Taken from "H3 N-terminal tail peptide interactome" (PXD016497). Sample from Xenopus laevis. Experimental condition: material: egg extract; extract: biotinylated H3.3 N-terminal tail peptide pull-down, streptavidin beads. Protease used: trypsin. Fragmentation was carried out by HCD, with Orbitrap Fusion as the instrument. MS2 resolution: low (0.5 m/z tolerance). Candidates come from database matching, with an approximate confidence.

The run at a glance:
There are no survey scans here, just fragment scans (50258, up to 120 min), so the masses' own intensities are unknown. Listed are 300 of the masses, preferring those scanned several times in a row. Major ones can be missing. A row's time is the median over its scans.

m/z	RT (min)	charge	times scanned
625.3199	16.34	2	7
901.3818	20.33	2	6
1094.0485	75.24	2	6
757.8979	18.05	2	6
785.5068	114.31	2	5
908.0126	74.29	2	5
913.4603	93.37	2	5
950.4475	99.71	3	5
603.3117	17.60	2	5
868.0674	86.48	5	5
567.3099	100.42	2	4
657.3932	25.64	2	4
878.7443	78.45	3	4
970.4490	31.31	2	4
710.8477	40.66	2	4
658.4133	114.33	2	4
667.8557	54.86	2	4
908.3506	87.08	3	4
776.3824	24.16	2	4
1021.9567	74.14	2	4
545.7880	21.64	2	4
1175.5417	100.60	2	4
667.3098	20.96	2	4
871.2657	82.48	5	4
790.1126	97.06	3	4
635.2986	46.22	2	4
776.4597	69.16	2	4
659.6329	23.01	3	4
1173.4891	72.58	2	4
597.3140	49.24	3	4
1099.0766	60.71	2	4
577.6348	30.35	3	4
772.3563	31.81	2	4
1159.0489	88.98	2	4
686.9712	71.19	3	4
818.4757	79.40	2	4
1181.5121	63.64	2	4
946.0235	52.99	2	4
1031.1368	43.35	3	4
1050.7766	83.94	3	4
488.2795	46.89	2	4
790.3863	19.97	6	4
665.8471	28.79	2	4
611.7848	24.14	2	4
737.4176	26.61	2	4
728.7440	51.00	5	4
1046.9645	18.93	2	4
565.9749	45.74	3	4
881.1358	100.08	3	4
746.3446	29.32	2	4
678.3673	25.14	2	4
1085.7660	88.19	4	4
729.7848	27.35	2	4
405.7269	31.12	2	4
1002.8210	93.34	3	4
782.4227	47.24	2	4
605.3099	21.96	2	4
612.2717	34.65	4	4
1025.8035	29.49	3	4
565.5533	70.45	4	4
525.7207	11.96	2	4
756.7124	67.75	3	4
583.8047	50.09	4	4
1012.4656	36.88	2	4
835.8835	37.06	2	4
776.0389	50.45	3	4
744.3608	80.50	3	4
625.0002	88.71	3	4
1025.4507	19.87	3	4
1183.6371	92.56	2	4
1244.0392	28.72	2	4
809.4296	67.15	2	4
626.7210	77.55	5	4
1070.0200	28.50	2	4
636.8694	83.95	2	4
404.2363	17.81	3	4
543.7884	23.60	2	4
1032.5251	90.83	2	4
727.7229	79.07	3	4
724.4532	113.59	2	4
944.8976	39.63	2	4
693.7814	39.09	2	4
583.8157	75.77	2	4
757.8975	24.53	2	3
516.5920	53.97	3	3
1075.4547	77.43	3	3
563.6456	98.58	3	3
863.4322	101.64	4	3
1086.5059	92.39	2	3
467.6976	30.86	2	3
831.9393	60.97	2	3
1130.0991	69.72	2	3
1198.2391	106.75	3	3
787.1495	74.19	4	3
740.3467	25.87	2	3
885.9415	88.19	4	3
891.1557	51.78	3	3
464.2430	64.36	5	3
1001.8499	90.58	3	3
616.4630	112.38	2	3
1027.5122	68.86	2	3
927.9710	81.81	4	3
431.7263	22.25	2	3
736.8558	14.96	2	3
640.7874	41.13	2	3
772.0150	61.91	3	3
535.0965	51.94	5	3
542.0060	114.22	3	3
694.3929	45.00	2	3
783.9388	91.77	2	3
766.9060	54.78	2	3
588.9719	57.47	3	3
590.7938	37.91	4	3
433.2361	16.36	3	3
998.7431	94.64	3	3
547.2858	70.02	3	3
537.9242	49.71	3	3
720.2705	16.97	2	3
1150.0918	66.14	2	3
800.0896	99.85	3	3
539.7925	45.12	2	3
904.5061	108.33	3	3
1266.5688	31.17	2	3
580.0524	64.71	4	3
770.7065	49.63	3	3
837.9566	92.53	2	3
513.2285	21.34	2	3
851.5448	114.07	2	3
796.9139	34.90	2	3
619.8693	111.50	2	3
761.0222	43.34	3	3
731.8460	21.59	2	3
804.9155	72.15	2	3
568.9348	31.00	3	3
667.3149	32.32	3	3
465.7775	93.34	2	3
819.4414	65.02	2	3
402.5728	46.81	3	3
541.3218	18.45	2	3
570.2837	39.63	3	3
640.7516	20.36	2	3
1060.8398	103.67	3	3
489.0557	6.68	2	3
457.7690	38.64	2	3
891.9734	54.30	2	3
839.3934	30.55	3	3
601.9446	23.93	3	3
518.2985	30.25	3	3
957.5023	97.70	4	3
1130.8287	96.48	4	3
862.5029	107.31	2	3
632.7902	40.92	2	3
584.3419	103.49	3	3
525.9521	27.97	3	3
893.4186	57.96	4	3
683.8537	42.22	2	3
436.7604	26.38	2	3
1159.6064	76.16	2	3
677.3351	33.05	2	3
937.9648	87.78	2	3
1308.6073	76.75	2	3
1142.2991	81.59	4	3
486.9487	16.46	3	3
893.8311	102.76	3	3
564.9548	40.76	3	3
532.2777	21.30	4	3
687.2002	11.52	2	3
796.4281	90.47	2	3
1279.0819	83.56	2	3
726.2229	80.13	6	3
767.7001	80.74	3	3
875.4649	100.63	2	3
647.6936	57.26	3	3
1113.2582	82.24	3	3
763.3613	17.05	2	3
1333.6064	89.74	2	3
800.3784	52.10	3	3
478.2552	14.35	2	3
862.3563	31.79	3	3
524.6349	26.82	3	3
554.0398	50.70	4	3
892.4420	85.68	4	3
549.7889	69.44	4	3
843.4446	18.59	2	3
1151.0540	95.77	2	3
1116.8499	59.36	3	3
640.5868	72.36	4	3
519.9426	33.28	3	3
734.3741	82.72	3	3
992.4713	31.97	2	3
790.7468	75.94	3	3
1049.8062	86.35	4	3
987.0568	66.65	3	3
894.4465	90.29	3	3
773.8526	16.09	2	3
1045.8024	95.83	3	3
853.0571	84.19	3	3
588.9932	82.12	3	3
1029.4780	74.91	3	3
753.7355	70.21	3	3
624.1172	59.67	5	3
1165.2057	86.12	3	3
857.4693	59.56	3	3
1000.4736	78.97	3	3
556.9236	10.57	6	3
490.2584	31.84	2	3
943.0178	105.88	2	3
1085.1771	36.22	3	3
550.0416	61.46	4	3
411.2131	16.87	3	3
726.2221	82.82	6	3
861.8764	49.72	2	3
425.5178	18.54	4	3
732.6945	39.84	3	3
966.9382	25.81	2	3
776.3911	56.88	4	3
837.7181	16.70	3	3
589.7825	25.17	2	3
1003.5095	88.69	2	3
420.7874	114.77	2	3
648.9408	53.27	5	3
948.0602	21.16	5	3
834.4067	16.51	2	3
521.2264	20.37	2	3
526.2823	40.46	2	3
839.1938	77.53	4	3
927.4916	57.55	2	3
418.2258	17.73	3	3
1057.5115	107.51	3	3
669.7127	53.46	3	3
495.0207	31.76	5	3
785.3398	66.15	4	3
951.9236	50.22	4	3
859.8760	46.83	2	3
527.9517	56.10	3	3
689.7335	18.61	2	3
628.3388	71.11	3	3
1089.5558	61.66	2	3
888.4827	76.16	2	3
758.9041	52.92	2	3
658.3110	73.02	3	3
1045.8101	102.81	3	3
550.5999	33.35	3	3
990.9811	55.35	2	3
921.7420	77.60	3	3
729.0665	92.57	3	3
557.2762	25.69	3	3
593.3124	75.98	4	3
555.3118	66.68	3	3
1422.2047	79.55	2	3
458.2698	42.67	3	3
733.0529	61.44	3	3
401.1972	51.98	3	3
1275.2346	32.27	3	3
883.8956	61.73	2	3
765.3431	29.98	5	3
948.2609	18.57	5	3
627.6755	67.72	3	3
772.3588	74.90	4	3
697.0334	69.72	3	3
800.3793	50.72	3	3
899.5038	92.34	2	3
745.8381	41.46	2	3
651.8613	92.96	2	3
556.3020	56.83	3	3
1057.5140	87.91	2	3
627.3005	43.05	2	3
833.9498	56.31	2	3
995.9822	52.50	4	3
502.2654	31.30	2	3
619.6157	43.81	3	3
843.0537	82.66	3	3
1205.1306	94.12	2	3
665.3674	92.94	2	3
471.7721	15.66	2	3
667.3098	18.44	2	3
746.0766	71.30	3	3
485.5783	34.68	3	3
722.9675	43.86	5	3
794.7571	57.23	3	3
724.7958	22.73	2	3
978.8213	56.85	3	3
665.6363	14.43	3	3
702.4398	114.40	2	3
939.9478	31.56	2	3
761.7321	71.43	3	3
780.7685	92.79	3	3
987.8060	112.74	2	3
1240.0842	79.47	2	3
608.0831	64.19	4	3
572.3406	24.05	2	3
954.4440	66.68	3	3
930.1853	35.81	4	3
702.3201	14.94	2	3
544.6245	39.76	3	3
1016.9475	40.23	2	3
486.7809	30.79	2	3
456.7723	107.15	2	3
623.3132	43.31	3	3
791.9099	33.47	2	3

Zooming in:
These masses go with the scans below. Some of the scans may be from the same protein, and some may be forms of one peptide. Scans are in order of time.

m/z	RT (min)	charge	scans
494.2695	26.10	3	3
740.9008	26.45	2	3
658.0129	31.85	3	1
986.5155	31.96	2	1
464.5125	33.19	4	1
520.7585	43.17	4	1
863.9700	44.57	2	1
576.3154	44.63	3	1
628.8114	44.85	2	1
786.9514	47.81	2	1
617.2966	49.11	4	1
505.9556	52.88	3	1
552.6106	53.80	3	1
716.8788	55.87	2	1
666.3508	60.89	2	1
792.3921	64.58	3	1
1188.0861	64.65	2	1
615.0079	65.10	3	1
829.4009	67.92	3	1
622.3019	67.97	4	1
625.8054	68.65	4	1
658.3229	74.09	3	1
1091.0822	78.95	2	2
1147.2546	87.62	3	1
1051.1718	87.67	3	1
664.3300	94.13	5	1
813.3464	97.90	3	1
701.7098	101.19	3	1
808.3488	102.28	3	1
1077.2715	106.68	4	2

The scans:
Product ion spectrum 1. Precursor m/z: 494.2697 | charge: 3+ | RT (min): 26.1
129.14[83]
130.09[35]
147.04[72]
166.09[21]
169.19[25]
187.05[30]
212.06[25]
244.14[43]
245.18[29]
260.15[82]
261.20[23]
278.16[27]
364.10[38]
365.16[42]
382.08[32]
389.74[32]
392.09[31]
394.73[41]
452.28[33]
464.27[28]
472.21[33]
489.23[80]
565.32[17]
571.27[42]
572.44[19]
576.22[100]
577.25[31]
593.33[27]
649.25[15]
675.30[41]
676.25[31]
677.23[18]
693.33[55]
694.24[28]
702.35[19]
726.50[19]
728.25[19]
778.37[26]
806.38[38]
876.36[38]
Matched peaks: 147.04 y1 | 278.16 y2 | 392.09 y3 | 489.23 y4 | 576.22 y5 | 675.30 y6 | 394.73 y7++ | 365.16 b3 | 464.27 b4 | 565.32 b5 | 693.33 b7 | 806.38 b8 | 129.14 y1-H2O | 260.15 y2-H2O | 593.33 b12-H2O++ | 577.25 y5 M+1 | 694.24 b7 M+1
Putative IDs:
1. LNHVTAGLVSPNMK (confidence 99%)

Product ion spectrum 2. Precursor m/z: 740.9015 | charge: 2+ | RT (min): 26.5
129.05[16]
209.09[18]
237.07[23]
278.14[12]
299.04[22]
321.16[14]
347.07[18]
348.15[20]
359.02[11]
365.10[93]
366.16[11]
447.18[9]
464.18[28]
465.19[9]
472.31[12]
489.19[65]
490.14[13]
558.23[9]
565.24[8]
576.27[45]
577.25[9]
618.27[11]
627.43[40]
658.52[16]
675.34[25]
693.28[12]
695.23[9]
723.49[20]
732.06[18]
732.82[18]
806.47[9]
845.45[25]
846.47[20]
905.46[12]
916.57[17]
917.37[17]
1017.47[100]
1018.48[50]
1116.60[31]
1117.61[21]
Same neutral mass as scan 1, in a different charge state and at about the same time. Recurring here: scan 1's b4, b5, b7, b8, y2, y4, y5 and y6.
Matched peaks: 278.14 y2 | 489.19 y4 | 576.27 y5 | 675.34 y6 | 845.45 y8 | 916.57 y9 | 1017.47 y10 | 1116.60 y11 | 627.43 y12++ | 365.10 b3 | 464.18 b4 | 565.24 b5 | 693.28 b7 | 806.47 b8 | 905.46 b9 | 129.05 y1-H2O | 558.23 y5-H2O | 348.15 b3-NH3 | 447.18 b4-NH3 | 618.27 b6-H2O | 732.06 prec-H2O++ | 366.16 b3 M+1 | 465.19 b4 M+1 | 490.14 y4 M+1 | 577.25 y5 M+1 | 1018.48 y10 M+1 | 1117.61 y11 M+1
Putative IDs:
1. LNHVTAGLVSPNMK (confidence 99%)

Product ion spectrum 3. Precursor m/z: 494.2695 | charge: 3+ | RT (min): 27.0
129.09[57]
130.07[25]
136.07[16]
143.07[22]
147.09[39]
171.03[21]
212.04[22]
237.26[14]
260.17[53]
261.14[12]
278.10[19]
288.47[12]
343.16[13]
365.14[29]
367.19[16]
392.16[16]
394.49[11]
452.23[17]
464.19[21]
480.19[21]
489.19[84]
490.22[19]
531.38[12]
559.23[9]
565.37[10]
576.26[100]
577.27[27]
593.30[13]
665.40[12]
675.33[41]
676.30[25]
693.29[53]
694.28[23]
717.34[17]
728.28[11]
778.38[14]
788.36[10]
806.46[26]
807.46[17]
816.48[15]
Same precursor as scan 1. Shared peaks include that scan's b7, b8, y1, y2, y3, y4, y5 and y6.
Matched peaks: 147.09 y1 | 278.10 y2 | 392.16 y3 | 489.19 y4 | 576.26 y5 | 675.33 y6 | 788.36 y7 | 365.14 b3 | 464.19 b4 | 565.37 b5 | 693.29 b7 | 806.46 b8 | 129.09 y1-H2O | 260.17 y2-H2O | 593.30 b12-H2O++ | 559.23 y5-NH3 or y11++ | 490.22 y4 M+1 | 577.27 y5 M+1 | 694.28 b7 M+1 | 807.46 b8 M+1
Putative IDs:
1. LNHVTAGLVSPNMK (confidence 99%)

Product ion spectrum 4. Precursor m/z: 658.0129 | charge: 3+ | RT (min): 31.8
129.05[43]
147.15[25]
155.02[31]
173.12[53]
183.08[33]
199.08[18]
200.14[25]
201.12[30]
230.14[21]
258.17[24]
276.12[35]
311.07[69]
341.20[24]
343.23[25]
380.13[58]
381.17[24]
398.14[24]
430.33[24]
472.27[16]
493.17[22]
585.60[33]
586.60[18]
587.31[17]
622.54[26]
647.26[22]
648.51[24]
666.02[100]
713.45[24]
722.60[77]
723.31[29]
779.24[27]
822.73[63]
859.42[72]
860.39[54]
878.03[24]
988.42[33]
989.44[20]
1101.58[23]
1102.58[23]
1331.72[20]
Matched peaks: 147.15 y1 | 276.12 y2 | 647.26 y5 | 859.42 y7 | 430.33 y7++ | 988.42 y8 | 1101.58 y9 | 622.54 y11++ | 666.02 y12++ | 722.60 y13++ | 779.24 y14++ | 822.73 y15++ | 201.12 b2 | 493.17 b10++ | 129.05 y1-H2O | 258.17 y2-H2O | 713.45 y13-H2O++ | 183.08 b2-H2O | 311.07 b3-H2O | 398.14 b4-H2O | 173.12 a2 | 989.44 y8 M+1
Putative IDs:
1. EAQSLISAAIEPDKKDEK (confidence 99%)

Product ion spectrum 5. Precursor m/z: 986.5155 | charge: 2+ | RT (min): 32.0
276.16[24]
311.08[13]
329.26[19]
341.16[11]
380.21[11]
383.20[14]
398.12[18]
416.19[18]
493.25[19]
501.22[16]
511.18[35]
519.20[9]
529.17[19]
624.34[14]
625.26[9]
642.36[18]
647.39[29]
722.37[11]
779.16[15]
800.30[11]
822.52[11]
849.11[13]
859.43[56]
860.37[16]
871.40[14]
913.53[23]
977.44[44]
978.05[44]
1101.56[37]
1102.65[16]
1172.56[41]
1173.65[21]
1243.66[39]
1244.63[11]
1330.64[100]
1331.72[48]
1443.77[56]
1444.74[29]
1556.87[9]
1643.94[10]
The same neutral mass as scan 4, in a different charge state and at about the same time. Recurring here: that scan's y2, y5, y7, y9, y13++, y14++ and y15++.
Matched peaks: 276.16 y2 | 519.20 y4 | 647.39 y5 | 859.43 y7 | 1101.56 y9 | 1172.56 y10 | 1243.66 y11 | 1330.64 y12 | 1443.77 y13 | 722.37 y13++ | 1556.87 y14 | 779.16 y14++ | 1643.94 y15 | 822.52 y15++ | 329.26 b3 | 416.19 b4 | 529.17 b5 | 642.36 b6 | 800.30 b8 | 871.40 b9 | 849.11 b16++ | 311.08 b3-H2O | 398.12 b4-H2O | 511.18 b5-H2O | 624.34 b6-H2O | 501.22 a5 or y4-H2O | 977.44 prec-H2O++ | 860.37 y7 M+1 | 1102.65 y9 M+1 | 1173.65 y10 M+1 | 1244.63 y11 M+1 | 1331.72 y12 M+1 | 1444.74 y13 M+1
Putative IDs:
1. EAQSLISAAIEPDKKDEK (confidence 99%)

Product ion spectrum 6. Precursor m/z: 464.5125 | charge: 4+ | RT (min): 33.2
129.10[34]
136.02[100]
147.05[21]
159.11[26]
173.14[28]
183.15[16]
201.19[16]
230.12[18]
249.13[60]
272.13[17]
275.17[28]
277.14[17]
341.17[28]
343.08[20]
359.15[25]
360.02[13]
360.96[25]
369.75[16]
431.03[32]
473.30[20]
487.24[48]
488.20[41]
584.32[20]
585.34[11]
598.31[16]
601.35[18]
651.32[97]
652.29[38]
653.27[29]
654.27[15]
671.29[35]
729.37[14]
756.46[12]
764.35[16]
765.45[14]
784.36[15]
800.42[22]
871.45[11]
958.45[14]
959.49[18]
Matched peaks: 147.05 y1 | 275.17 y2 | 487.24 y4 | 729.37 y6 | 800.42 y7 | 871.45 y8 | 958.45 y9 | 584.32 b5 | 671.29 b6 | 784.36 b7 | 598.31 y5-H2O
Putative IDs:
1. VREAQSLISAAIEPDKK (confidence 99%)

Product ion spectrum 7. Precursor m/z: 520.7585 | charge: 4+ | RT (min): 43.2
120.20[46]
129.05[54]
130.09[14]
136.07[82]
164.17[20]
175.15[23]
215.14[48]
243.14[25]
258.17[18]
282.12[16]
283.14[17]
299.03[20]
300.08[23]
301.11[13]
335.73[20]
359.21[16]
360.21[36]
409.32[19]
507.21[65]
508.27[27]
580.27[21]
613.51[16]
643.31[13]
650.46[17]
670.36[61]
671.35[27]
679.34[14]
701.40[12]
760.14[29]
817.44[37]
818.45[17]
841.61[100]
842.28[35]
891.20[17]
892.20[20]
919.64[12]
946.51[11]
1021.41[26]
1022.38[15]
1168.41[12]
Matched peaks: 175.15 y1 | 360.21 y3 | 507.21 y4 | 670.36 y5 | 335.73 y5++ | 817.44 y6 | 409.32 y6++ | 946.51 y7 | 760.14 y12++ | 841.61 y13++ | 891.20 y14++ | 919.64 y15++ | 613.51 y15+++ | 243.14 b2 | 300.08 b3 | 282.12 b3-H2O | 283.14 b3-NH3 | 215.14 a2 | 580.27 y9-NH3++ or y9-H2O++ | 120.20 immonium F | 136.07 immonium Y | 508.27 y4 M+1 | 671.35 y5 M+1 | 818.45 y6 M+1
Putative IDs:
1. IEGVYARDETEFYFGKR (confidence 99%)

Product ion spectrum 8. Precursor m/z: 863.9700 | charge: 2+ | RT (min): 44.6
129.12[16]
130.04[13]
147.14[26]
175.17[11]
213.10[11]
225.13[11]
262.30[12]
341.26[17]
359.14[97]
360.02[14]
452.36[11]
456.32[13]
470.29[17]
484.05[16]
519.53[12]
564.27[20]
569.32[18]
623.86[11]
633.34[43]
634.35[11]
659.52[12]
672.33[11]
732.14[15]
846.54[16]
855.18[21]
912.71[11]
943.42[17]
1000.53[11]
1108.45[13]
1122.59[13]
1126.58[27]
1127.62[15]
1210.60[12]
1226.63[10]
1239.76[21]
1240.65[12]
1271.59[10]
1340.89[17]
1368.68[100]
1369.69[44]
Relative to scan 6, this peptide measures about 128.10 Da lighter. Recurring here: scan 6's y1. Shifted by that mass: scan 6's b5 to 456.32 (b4 here), y4 to 359.14 (y3 here), y7 to 672.33 (y6 here).
Matched peaks: 147.14 y1 | 262.30 y2 | 359.14 y3 | 672.33 y6 | 943.42 y9 | 1271.59 y12 | 456.32 b4 | 1126.58 b11 | 1239.76 b12 | 1368.68 b13 | 129.12 y1-H2O | 341.26 y3-H2O | 470.29 y4-H2O | 1108.45 b11-H2O | 855.18 prec-H2O++ | 360.02 y3 M+1 | 1127.62 b11 M+1 | 1240.65 b12 M+1 | 1369.69 b13 M+1
Putative IDs:
1. VREAQSLISAAIEPDK (confidence 99%)

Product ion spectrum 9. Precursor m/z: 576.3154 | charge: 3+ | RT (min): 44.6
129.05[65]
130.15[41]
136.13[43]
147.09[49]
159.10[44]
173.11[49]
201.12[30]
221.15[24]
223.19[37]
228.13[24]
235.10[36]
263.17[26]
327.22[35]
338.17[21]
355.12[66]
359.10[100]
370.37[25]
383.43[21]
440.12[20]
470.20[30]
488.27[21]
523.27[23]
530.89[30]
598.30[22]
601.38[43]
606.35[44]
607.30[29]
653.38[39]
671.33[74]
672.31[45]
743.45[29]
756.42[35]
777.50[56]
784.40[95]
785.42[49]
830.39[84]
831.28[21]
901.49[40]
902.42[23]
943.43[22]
Same neutral mass as scan 8, at another charge and at about the same time. Shared peaks include scan 8's y1, y3 and y9.
Matched peaks: 147.09 y1 | 359.10 y3 | 488.27 y4 | 601.38 y5 | 743.45 y7 | 830.39 y8 | 943.43 y9 | 671.33 b6 | 784.40 b7 | 228.13 a2 | 129.05 y1-H2O or b2++ | 785.42 b7 M+1 | 831.28 y8 M+1
Putative IDs:
1. VREAQSLISAAIEPDK (confidence 99%)

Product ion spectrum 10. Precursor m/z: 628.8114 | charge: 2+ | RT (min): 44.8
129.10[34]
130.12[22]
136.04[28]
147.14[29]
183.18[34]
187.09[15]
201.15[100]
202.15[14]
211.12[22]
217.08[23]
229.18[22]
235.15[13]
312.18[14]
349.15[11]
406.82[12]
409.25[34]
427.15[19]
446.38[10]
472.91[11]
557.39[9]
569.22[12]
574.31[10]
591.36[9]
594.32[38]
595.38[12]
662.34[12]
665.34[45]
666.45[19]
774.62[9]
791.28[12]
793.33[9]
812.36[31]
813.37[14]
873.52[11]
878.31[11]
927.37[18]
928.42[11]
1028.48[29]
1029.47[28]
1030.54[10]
Matched peaks: 147.14 y1 | 409.25 y3 | 594.32 y5 | 665.34 y6 | 812.36 y7 | 406.82 y7++ | 927.37 y8 | 1028.48 y9 | 129.10 y1-H2O | 211.12 b2-H2O | 312.18 b3-H2O | 427.15 b4-H2O | 574.31 b5-H2O | 201.15 a2 | 229.18 b2 or y2-NH3 | 136.04 immonium Y | 595.38 y5 M+1 | 666.45 y6 M+1 | 813.37 y7 M+1 | 928.42 y8 M+1
Putative IDs:
1. EVTDFAGQYVK (confidence 99%)

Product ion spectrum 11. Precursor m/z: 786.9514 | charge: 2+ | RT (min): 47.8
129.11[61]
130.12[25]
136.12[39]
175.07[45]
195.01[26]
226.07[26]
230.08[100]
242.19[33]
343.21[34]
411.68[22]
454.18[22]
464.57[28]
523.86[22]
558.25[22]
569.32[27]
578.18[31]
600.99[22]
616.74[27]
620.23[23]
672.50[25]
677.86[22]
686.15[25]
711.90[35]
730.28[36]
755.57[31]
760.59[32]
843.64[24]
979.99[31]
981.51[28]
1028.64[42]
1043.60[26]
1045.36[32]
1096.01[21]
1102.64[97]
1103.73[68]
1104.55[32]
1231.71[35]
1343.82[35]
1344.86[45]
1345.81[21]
Matched peaks: 175.07 y1 | 843.64 y7 | 1045.36 y9 | 1102.64 y10 | 1343.82 y12 | 672.50 y12++ | 230.08 b2 | 343.21 b3 | 454.18 b4-NH3 | 730.28 y6 or b7 | 1103.73 y10 M+1
Putative IDs:
1. TQLKGSDLEITLVR (confidence 99%)

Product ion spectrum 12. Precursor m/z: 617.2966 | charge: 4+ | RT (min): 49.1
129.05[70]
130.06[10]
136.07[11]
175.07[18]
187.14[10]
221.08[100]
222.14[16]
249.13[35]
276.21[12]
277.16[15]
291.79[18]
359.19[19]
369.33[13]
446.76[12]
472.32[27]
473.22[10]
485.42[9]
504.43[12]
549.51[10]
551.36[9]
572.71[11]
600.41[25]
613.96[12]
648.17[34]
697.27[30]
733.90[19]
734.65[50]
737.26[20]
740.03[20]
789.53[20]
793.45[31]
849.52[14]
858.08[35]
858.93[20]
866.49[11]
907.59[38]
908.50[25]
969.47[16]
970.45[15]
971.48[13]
Matched peaks: 175.07 y1 | 359.19 y3 | 472.32 y4 | 600.41 y5 | 369.33 y6++ | 866.49 y7 | 969.47 y8 | 485.42 y8++ | 549.51 y9++ | 613.96 y10++ | 793.45 y13++ | 858.08 y14++ | 907.59 y15++ | 648.17 y16+++ | 697.27 y17+++ | 249.13 b2 | 221.08 a2 | 473.22 y4 M+1
Putative IDs:
1. TFEFKVEDDEEKCEHQLALR (confidence 99%)

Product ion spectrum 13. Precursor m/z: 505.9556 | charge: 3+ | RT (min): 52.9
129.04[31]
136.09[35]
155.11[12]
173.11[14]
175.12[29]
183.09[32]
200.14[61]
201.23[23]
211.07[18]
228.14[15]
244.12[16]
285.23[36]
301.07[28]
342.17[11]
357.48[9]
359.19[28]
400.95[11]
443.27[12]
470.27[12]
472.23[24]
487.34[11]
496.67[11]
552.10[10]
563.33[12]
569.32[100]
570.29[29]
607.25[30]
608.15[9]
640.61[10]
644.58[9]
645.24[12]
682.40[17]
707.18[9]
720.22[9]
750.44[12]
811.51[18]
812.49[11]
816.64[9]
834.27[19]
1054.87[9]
Matched peaks: 175.12 y1 | 359.19 y3 | 472.23 y4 | 569.32 y5 | 285.23 y5++ | 682.40 y6 | 811.51 y7 | 470.27 y8++ | 563.33 y10++ | 645.24 y11++ | 228.14 b2 | 834.27 b7 | 211.07 b2-NH3 | 200.14 a2 | 342.17 y3-NH3 or y6++ | 136.09 immonium Y | 570.29 y5 M+1 | 812.49 y7 M+1
Putative IDs:
1. NLYADKEIPLALR (confidence 99%)

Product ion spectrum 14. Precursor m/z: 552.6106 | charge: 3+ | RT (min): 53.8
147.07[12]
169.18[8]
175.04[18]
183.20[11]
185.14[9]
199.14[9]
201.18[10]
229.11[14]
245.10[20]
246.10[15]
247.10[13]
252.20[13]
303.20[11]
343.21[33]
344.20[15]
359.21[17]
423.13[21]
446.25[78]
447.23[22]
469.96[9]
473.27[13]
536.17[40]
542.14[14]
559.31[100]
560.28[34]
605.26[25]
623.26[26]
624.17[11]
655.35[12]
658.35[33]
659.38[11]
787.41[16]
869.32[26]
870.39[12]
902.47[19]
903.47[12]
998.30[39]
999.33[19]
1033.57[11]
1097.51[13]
Matched peaks: 175.04 y1 | 246.10 y2 | 359.21 y3 | 446.25 y4 | 559.31 y5 | 658.35 y6 | 787.41 y7 | 902.47 y8 | 1033.57 y9 | 252.20 b2 | 423.13 b4 | 536.17 b5 | 623.26 b6 | 869.32 b8 | 998.30 b9 | 1097.51 b10 | 229.11 y2-NH3 | 605.26 b6-H2O | 447.23 y4 M+1 | 560.28 y5 M+1 | 624.17 b6 M+1 | 659.38 y6 M+1 | 870.39 b8 M+1 | 903.47 y8 M+1 | 999.33 b9 M+1
Putative IDs:
1. HNGNISMDEVISIAR (confidence 99%)

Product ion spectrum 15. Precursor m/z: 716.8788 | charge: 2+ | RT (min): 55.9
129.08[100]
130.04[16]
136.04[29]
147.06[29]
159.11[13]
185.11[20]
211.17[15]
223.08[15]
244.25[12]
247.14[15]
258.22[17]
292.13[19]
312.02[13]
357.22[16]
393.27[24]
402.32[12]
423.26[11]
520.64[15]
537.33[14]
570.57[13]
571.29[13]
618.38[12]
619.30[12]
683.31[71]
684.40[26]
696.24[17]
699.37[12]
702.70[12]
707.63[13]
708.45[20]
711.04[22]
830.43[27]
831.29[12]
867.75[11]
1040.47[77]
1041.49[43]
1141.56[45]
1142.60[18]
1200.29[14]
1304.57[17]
Matched peaks: 147.06 y1 | 423.26 y3 | 683.31 y5 | 1040.47 y8 | 1141.56 y9 | 571.29 y9++ | 1304.57 y10 | 292.13 b2 | 393.27 b3 | 129.08 y1-H2O | 830.43 y6 or b7-NH3 | 136.04 immonium Y | 684.40 y5 M+1 | 1041.49 y8 M+1 | 1142.60 y9 M+1
Putative IDs:
1. KYTPLFPYFEK (confidence 99%)

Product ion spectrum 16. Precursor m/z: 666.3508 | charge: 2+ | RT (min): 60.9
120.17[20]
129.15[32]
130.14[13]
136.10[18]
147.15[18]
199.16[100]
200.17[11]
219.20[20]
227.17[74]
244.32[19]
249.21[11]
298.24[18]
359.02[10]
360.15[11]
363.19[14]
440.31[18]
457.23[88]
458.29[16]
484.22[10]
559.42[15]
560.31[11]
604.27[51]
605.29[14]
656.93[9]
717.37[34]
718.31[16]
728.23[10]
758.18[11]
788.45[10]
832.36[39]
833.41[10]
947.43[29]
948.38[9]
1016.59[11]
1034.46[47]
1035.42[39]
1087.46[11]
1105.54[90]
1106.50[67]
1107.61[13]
Matched peaks: 360.15 y3 | 457.23 y4 | 604.27 y5 | 717.37 y6 | 832.36 y7 | 947.43 y8 | 1034.46 y9 | 1105.54 y10 | 227.17 b2 | 298.24 b3 | 728.23 b7 | 1087.46 y10-H2O | 199.16 a2 | 120.17 immonium F | 458.29 y4 M+1 | 605.29 y5 M+1 | 718.31 y6 M+1 | 833.41 y7 M+1 | 948.38 y8 M+1 | 1035.42 y9 M+1 | 1106.50 y10 M+1
Putative IDs:
1. LLASDDLFPQGR (confidence 99%)

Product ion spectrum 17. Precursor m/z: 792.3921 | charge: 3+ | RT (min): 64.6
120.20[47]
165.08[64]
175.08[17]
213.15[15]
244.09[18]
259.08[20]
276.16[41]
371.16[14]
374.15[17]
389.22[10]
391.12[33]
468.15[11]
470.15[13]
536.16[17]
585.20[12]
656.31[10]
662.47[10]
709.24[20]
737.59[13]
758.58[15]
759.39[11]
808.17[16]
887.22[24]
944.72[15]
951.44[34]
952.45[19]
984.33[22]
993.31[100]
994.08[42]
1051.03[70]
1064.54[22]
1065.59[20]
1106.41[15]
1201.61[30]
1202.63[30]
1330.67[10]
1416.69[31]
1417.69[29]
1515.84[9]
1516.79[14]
Matched peaks: 175.08 y1 | 389.22 y3 | 536.16 y4 | 951.44 y8 | 1064.54 y9 | 1201.61 y10 | 1416.69 y12 | 709.24 y12++ | 1515.84 y13 | 758.58 y13++ | 808.17 y14++ | 887.22 y16++ | 944.72 y17++ | 993.31 y18++ | 662.47 y18+++ | 276.16 b2 | 391.12 b3 | 371.16 y3-H2O | 259.08 b2-NH3 | 374.15 b3-NH3 | 470.15 b4-H2O | 585.20 b5-H2O | 656.31 b12++ or y11-H2O++ | 120.20 immonium F | 952.45 y8 M+1 | 1417.69 y12 M+1
Putative IDs:
1. FQDPDSAVVSQHLTNTVFVDR (confidence 99%)

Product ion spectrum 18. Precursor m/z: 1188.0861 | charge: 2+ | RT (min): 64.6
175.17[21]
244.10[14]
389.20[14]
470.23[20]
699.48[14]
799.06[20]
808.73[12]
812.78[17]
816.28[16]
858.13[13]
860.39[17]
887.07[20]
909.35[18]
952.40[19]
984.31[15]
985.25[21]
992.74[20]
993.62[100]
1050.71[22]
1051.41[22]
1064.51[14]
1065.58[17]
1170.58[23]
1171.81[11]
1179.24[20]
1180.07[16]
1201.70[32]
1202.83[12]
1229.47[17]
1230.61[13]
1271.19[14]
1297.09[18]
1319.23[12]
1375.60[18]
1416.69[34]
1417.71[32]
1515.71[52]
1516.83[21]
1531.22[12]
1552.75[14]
The same neutral mass as scan 17, in a different charge state and at about the same time. The peaks in common include that scan's y1, y3, y9, y10, y12, y13 and y16++.
Matched peaks: 175.17 y1 | 389.20 y3 | 1064.51 y9 | 1201.70 y10 | 1416.69 y12 | 1515.71 y13 | 887.07 y16++ | 1050.71 y19++ | 860.39 b8 | 799.06 y14-H2O++ | 470.23 b4-H2O | 1179.24 prec-H2O++ | 1202.83 y10 M+1 | 1417.71 y12 M+1 | 1516.83 y13 M+1
Putative IDs:
1. FQDPDSAVVSQHLTNTVFVDR (confidence 90%)

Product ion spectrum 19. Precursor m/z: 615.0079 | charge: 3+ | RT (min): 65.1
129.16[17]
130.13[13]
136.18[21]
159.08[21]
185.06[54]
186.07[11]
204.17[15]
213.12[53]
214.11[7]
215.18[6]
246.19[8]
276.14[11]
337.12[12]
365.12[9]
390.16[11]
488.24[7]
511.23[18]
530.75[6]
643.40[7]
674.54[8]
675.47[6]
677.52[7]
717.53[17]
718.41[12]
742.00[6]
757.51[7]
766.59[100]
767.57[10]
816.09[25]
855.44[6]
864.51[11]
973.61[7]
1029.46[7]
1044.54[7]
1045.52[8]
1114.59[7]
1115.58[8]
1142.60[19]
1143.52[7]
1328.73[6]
Matched peaks: 204.17 y2 | 390.16 y3 | 677.52 y6 | 488.24 y9++ | 674.54 y12++ | 766.59 y14++ | 511.23 y14+++ | 816.09 y15++ | 213.12 b2 | 129.16 y1-H2O | 1114.59 y10-NH3 | 757.51 y14-H2O++ | 185.06 a2 | 159.08 immonium W
Putative IDs:
1. VLVPSTDRNALSSLWGK (confidence 99%)

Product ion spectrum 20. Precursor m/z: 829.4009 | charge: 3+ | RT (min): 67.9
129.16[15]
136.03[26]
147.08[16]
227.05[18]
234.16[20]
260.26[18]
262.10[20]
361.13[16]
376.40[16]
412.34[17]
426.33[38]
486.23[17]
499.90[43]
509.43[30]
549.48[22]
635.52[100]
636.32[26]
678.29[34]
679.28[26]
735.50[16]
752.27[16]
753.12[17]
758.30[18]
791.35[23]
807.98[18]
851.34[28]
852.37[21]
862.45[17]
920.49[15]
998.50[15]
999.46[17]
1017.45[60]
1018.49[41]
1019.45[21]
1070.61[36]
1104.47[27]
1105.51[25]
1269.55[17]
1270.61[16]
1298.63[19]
Matched peaks: 147.08 y1 | 260.26 y2 | 678.29 y6 | 791.35 y7 | 920.49 y8 | 1017.45 y9 | 509.43 y9++ | 1104.47 y10 | 752.27 b6 | 851.34 b7 | 426.33 b7++ | 998.50 b8 | 499.90 b8++ | 549.48 b9++ | 1269.55 b11 | 635.52 b11++ | 735.50 b13++ | 999.46 y9-H2O or b18++ | 1018.49 y9 M+1 | 1270.61 b11 M+1
Putative IDs:
1. SQDHFHVFVGDLSPEISTDDIK (confidence 99%)

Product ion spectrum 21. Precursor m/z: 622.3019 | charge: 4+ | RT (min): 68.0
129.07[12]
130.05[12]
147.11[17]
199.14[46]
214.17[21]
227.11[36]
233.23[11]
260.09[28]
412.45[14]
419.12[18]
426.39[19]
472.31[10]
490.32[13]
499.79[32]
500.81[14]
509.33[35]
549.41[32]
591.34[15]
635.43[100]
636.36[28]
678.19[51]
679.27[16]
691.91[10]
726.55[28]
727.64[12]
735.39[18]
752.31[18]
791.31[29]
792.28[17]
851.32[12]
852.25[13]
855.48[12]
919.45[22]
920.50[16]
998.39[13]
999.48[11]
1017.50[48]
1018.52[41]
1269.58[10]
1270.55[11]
The same neutral mass as scan 20, in a different charge state and at about the same time. Recurring here: scan 20's b13++, y1, y2, y6, y7, y8, y9 and y9++.
Matched peaks: 147.11 y1 | 260.09 y2 | 490.32 y4 | 591.34 y5 | 678.19 y6 | 791.31 y7 | 920.50 y8 | 1017.50 y9 | 509.33 y9++ | 752.31 b6 | 851.32 b7 | 426.39 b7++ | 998.39 b8 | 499.79 b8++ | 549.41 b9++ | 1269.58 b11 | 635.43 b11++ | 691.91 b12++ | 735.39 b13++ | 129.07 y1-H2O | 472.31 y4-H2O | 199.14 b2-NH3 | 726.55 b13-H2O++ | 679.27 y6 M+1 | 792.28 y7 M+1
Putative IDs:
1. SQDHFHVFVGDLSPEISTDDIK (confidence 99%)

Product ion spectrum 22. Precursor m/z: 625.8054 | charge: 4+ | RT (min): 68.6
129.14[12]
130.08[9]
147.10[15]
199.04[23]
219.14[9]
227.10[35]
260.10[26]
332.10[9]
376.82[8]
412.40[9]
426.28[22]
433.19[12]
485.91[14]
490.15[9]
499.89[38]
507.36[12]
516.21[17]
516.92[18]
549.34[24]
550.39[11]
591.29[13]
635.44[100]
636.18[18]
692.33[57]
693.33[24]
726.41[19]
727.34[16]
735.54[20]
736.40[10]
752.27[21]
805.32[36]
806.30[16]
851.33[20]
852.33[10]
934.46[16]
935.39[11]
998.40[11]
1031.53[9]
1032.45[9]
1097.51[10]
Matched peaks: 147.10 y1 | 260.10 y2 | 490.15 y4 | 591.29 y5 | 692.33 y6 | 805.32 y7 | 934.46 y8 | 1031.53 y9 | 516.21 y9++ | 752.27 b6 | 376.82 b6++ | 851.33 b7 | 426.28 b7++ | 998.40 b8 | 499.89 b8++ | 1097.51 b9 | 549.34 b9++ | 635.44 b11++ | 735.54 b13++ | 129.14 y1-H2O | 199.04 b2-NH3 | 726.41 b13-H2O++ | 693.33 y6 M+1 | 806.30 y7 M+1 | 852.33 b7 M+1 | 935.39 y8 M+1
Putative IDs:
1. SQDHFHVFVGDLSPEITTDDIK (confidence 99%)

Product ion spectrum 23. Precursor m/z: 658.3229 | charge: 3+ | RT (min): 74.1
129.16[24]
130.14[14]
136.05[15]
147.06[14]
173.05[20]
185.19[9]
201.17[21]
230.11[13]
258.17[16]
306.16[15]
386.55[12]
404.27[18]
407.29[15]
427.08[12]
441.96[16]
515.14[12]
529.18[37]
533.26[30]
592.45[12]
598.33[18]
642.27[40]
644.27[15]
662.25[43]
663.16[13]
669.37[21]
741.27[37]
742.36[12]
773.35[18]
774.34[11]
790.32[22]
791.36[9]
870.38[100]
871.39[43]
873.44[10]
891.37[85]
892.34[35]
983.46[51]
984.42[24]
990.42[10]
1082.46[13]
Matched peaks: 147.06 y1 | 404.27 y4 | 533.26 y5 | 662.25 y6 | 790.32 y7 | 891.37 y8 | 990.42 y9 | 529.18 b4 | 642.27 b5 | 741.27 b6 | 870.38 b7 | 983.46 b8 | 1082.46 b9 | 592.45 b10++ | 129.16 y1-H2O | 258.17 y2-H2O | 515.14 y5-H2O | 644.27 y6-H2O | 773.35 y7-NH3 | 663.16 y6 M+1 | 742.36 b6 M+1 | 774.34 y7-NH3 M+1 | 871.39 b7 M+1 | 892.34 y8 M+1 | 984.42 b8 M+1
Putative IDs:
1. DEFHIVEIVTQEEGAEK (confidence 99%)

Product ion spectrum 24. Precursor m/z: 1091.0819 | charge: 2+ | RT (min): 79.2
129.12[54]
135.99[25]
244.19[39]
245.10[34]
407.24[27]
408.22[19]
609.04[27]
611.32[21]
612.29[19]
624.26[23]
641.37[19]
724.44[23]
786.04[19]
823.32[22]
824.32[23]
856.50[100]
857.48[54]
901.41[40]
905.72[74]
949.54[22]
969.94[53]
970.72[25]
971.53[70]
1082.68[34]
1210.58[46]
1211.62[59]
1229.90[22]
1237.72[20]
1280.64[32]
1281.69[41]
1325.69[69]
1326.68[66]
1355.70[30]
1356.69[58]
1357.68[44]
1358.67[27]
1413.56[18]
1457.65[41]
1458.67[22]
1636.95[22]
Matched peaks: 856.50 y8 | 971.53 y9 | 1280.64 y12 | 905.72 y16++ | 969.94 y17++ | 641.37 b5 | 901.41 b7 | 1210.58 b10 | 1325.69 b11 | 244.19 y2-H2O | 624.26 b5-NH3 | 857.48 y8 M+1 | 1326.68 b11 M+1
Putative IDs:
1. IEELRLFPPDDSPLPVTSR (confidence 90%)

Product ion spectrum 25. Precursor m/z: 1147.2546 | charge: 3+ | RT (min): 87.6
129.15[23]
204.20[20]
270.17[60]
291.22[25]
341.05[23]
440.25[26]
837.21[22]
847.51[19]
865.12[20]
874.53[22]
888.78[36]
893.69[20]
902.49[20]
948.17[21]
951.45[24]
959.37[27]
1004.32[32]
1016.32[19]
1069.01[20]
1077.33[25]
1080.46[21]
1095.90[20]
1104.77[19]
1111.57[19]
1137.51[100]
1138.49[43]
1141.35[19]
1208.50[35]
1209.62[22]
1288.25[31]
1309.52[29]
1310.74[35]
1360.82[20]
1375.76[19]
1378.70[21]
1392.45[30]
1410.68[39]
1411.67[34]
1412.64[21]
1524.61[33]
Matched peaks: 204.20 y2 | 291.22 y3 | 951.45 y9 | 1080.46 y10 | 1137.51 y11 | 1208.50 y12 | 1309.52 y13 | 1410.68 y14 | 270.17 b3 | 440.25 b5 | 902.49 b16++ | 1375.76 b25++ | 129.15 y1-H2O | 1360.82 y25-H2O++ | 893.69 b16-H2O++ | 959.37 b17++ or b9 | 1141.35 prec-H2O+++ | 1138.49 y11 M+1 | 1209.62 y12 M+1 | 1411.67 y14 M+1
Putative IDs:
1. GLVLGVYEKEKEEESLILTTAGENFDNAVSGK (confidence 90%)

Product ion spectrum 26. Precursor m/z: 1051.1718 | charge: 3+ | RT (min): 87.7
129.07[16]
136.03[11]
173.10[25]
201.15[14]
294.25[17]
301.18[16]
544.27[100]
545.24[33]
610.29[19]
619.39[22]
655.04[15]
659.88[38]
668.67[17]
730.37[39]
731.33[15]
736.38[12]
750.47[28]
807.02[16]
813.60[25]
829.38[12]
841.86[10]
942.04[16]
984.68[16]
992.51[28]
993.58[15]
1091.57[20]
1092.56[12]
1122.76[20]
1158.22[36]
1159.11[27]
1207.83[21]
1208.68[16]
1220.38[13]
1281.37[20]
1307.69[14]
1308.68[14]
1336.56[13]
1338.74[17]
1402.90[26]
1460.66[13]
Matched peaks: 294.25 y2 | 992.51 y9 | 1220.38 y11 | 1307.69 y12 | 841.86 y15++ | 1460.66 y27++ | 1281.37 b24++ | 129.07 y1-H2O | 829.38 a8 | 1091.57 y10 or y20++ | 136.03 immonium Y | 993.58 y9 M+1 | 1308.68 y12 M+1
Putative IDs:
1. MTPPTAEEIGHCDSVYLSEVGDTQVVVFK (confidence 90%)

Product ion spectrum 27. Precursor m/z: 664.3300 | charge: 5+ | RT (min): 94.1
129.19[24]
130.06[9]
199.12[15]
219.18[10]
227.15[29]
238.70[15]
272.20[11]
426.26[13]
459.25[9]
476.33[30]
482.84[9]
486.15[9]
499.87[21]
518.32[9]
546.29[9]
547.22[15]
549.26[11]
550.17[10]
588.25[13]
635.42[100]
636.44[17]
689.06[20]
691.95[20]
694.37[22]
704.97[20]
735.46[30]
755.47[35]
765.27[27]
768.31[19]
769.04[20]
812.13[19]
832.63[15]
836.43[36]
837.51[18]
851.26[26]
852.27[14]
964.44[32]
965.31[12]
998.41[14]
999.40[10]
Compared with scan 22, this peptide measures about 817.42 Da heavier. The peaks in common include scan 22's b7, b7++, b8, b8++, b9++, b11++ and b13++. Moved by the same mass: that scan's y1 to 964.44 (y9 here).
Matched peaks: 476.33 y4 | 238.70 y4++ | 547.22 y5 | 694.37 y6 | 765.27 y7 | 836.43 y8 | 964.44 y9 | 482.84 y9++ | 704.97 y13++ | 755.47 y14++ | 812.13 y15++ | 851.26 b7 | 426.26 b7++ | 998.41 b8 | 499.87 b8++ | 549.26 b9++ | 635.42 b11++ | 691.95 b12++ | 735.46 b13++ | 459.25 y4-NH3 | 837.51 y8 M+1 | 852.27 b7 M+1 | 965.31 y9 M+1 | 999.40 b8 M+1
Putative IDs:
1. SQDHFHVFVGDLSPEITTDDIKAAFAPFGR (confidence 99%)

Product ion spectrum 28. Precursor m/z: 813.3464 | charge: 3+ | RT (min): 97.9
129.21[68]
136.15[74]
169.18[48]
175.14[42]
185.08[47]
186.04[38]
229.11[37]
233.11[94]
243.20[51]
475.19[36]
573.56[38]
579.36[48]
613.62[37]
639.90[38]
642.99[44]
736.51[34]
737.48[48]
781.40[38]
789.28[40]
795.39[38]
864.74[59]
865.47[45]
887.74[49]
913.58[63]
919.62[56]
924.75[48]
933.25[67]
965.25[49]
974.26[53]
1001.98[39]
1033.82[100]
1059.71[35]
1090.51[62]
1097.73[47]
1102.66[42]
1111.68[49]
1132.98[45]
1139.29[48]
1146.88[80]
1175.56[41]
Matched peaks: 175.14 y1 | 737.48 y11++ | 1097.73 y18++ | 965.25 b9 | 613.62 b11++ | 136.15 immonium Y
Putative IDs:
1. MIM[Oxidation]DTAGNDPYCFVEFFEHR (confidence 70%)
2. M[Oxidation]IMDTAGNDPYCFVEFFEHR (confidence 20%)
Too few site-determining ions to place the modification firmly.

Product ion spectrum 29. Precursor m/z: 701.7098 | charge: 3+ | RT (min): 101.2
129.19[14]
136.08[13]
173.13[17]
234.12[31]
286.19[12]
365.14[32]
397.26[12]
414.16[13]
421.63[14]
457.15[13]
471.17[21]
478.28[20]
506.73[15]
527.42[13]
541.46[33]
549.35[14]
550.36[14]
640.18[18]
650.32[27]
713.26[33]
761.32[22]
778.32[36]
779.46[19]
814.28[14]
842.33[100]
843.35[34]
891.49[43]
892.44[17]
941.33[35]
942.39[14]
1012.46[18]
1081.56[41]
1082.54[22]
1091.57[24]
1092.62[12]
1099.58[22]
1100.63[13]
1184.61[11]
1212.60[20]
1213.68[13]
Matched peaks: 234.12 y2 | 365.14 y3 | 478.28 y4 | 549.35 y5 | 650.32 y6 | 778.32 y7 | 891.49 y8 | 1091.57 y10 | 713.26 b6 | 842.33 b7 | 421.63 b7++ | 941.33 b8 | 1012.46 b9 | 506.73 b9++ | 1099.58 b10 | 550.36 b10++ | 1212.60 b11 | 761.32 y7-NH3 | 541.46 b10-H2O++ | 471.17 b8++ or a4 | 779.46 y7 M+1 | 843.35 b7 M+1 | 892.44 y8 M+1 | 942.39 b8 M+1 | 1092.62 y10 M+1 | 1100.63 b10 M+1 | 1213.68 b11 M+1
Putative IDs:
1. NLRDVDEVASLLQTAIMSK (confidence 99%)

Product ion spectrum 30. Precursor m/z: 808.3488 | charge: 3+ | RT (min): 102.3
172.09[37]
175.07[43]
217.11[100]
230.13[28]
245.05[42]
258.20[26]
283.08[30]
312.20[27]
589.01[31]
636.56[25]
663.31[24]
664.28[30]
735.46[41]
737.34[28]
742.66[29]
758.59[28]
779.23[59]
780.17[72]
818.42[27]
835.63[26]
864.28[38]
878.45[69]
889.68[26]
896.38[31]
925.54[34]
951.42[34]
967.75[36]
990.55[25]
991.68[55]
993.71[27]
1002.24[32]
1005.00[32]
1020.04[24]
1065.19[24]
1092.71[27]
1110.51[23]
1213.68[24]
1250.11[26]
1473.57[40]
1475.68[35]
Matched peaks: 175.07 y1 | 312.20 y2 | 735.46 y5 | 864.28 y6 | 1110.51 y8 | 1473.57 y11 | 737.34 y11++ | 245.05 b2 | 663.31 b6 | 780.17 b14++ | 991.68 b17++ | 217.11 a2 | 758.59 y19-H2O+++ or y19-NH3+++
Putative IDs:
1. MIMDTAGNDPYCFVEFFEHR picked at isotope +1 (confidence 90%)

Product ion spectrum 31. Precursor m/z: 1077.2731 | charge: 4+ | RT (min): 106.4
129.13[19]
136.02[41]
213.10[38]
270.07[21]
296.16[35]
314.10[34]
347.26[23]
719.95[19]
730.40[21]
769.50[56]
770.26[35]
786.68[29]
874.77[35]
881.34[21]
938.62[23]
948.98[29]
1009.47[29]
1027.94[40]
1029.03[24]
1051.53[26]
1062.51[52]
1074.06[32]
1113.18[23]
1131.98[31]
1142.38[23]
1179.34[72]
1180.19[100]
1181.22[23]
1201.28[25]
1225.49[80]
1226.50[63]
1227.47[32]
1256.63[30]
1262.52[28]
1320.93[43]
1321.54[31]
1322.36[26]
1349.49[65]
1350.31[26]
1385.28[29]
Matched peaks: 347.26 y3 | 769.50 y7 | 1009.47 y18++ | 1074.06 y19++ | 1179.34 y21++ | 786.68 y21+++ | 1349.49 y25++ | 1027.94 y29+++ | 296.16 b5++ | 1062.51 b9 | 1225.49 b10 | 129.13 y1-H2O | 938.62 y9-NH3 | 1051.53 y10-H2O | 314.10 b3-NH3 | 1180.19 b32+++ or b22++ | 1320.93 y24++ or b36+++ | 136.02 immonium Y | 1226.50 b10 M+1
Putative IDs:
1. KSDLFQDDLYPDTAGPDAPIEAEDWFDGKNADPVLISLK (confidence 90%)

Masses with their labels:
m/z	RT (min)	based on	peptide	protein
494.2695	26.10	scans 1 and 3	LNHVTAGLVSPNMK	RRM domain-containing protein (A0A974HP86)
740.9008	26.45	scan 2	LNHVTAGLVSPNMK	RRM domain-containing protein (A0A974HP86)
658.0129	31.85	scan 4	EAQSLISAAIEPDKKDEK	RRM domain-containing protein (A0A974HP86)
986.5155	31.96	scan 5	EAQSLISAAIEPDKKDEK	RRM domain-containing protein (A0A974HP86)
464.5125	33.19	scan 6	VREAQSLISAAIEPDKK	RRM domain-containing protein (A0A974HP86)
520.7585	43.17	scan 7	IEGVYARDETEFYFGKR	rpl35a
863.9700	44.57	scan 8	VREAQSLISAAIEPDK	RRM domain-containing protein (A0A974HP86)
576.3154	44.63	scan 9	VREAQSLISAAIEPDK	RRM domain-containing protein (A0A974HP86)
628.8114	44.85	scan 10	EVTDFAGQYVK	iars1.S
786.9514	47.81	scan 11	TQLKGSDLEITLVR	iars1.S
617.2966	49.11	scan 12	TFEFKVEDDEEKCEHQLALR	npm2.L
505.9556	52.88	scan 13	NLYADKEIPLALR	eif3e-a (or a close relative)
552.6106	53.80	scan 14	HNGNISMDEVISIAR	Large ribosomal subunit protein uL11 (A0A974H791)
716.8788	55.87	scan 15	KYTPLFPYFEK	iars1.S
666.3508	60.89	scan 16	LLASDDLFPQGR	trafd1.L
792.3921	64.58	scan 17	FQDPDSAVVSQHLTNTVFVDR	a variant or close relative of RRM domain-containing protein (A0A974HP86)
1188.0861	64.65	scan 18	FQDPDSAVVSQHLTNTVFVDR	a variant or close relative of RRM domain-containing protein (A0A974HP86)
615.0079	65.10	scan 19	VLVPSTDRNALSSLWGK	eif3e-a (or a close relative)
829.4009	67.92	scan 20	SQDHFHVFVGDLSPEISTDDIK	a variant or close relative of tia1.L
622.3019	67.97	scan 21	SQDHFHVFVGDLSPEISTDDIK	a variant or close relative of tia1.L
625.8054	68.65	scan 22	SQDHFHVFVGDLSPEITTDDIK	tia1.L
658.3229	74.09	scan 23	DEFHIVEIVTQEEGAEK	npm2.L
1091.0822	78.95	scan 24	IEELRLFPPDDSPLPVTSR	RRM domain-containing protein (A0A974HP86)
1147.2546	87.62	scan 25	GLVLGVYEKEKEEESLILTTAGENFDNAVSGK	lap3.L
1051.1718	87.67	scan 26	MTPPTAEEIGHCDSVYLSEVGDTQVVVFK	cct8.L
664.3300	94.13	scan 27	SQDHFHVFVGDLSPEITTDDIKAAFAPFGR	tia1.L
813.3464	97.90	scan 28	MIM[Oxidation]DTAGNDPYCFVEFFEHR (site uncertain)	tia1.L
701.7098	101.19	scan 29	NLRDVDEVASLLQTAIMSK	cct8.L
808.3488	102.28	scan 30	MIMDTAGNDPYCFVEFFEHR picked at isotope +1	tia1.L
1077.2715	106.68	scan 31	KSDLFQDDLYPDTAGPDAPIEAEDWFDGKNADPVLISLK	coro1c.S

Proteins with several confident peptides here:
- Scans 1, 2, 3, 4, 5, 6, 8, 9, 17, 18 and 24: 6 peptides of RRM domain-containing protein (XELAEV_18022953mg, A0A974HP86) or of its close relatives.
- Scans 10, 11 and 15: 3 peptides of Isoleucine--tRNA ligase, cytoplasmic (iars1.S, Q6P284). These scans cover residues 288-298, 361-371 and 1058-1071 of its 1259 residues.
- Scans 12 and 23: 2 peptides of Nucleoplasmin (npm2.L, Q6GQG6). These scans cover residues 29-48 and 58-74 of its 200 residues.
- Scans 13 and 19: 2 peptides of Eukaryotic translation initiation factor 3 subunit E-A (eif3e-a, Q05AY2). These scans cover residues 60-72 and 157-173 of its 446 residues. Each could also come from a close relative.
- Scans 20, 21, 22, 27, 28 and 30: 4 peptides of Cytotoxic granule associated RNA binding protein TIA1 (tia1.L, Q68EU5) or of its close relatives.
- Scans 26 and 29: 2 peptides of T-complex protein 1 subunit theta (cct8.L, Q7ZTL5). These scans cover residues 153-171 and 336-364 of its 546 residues.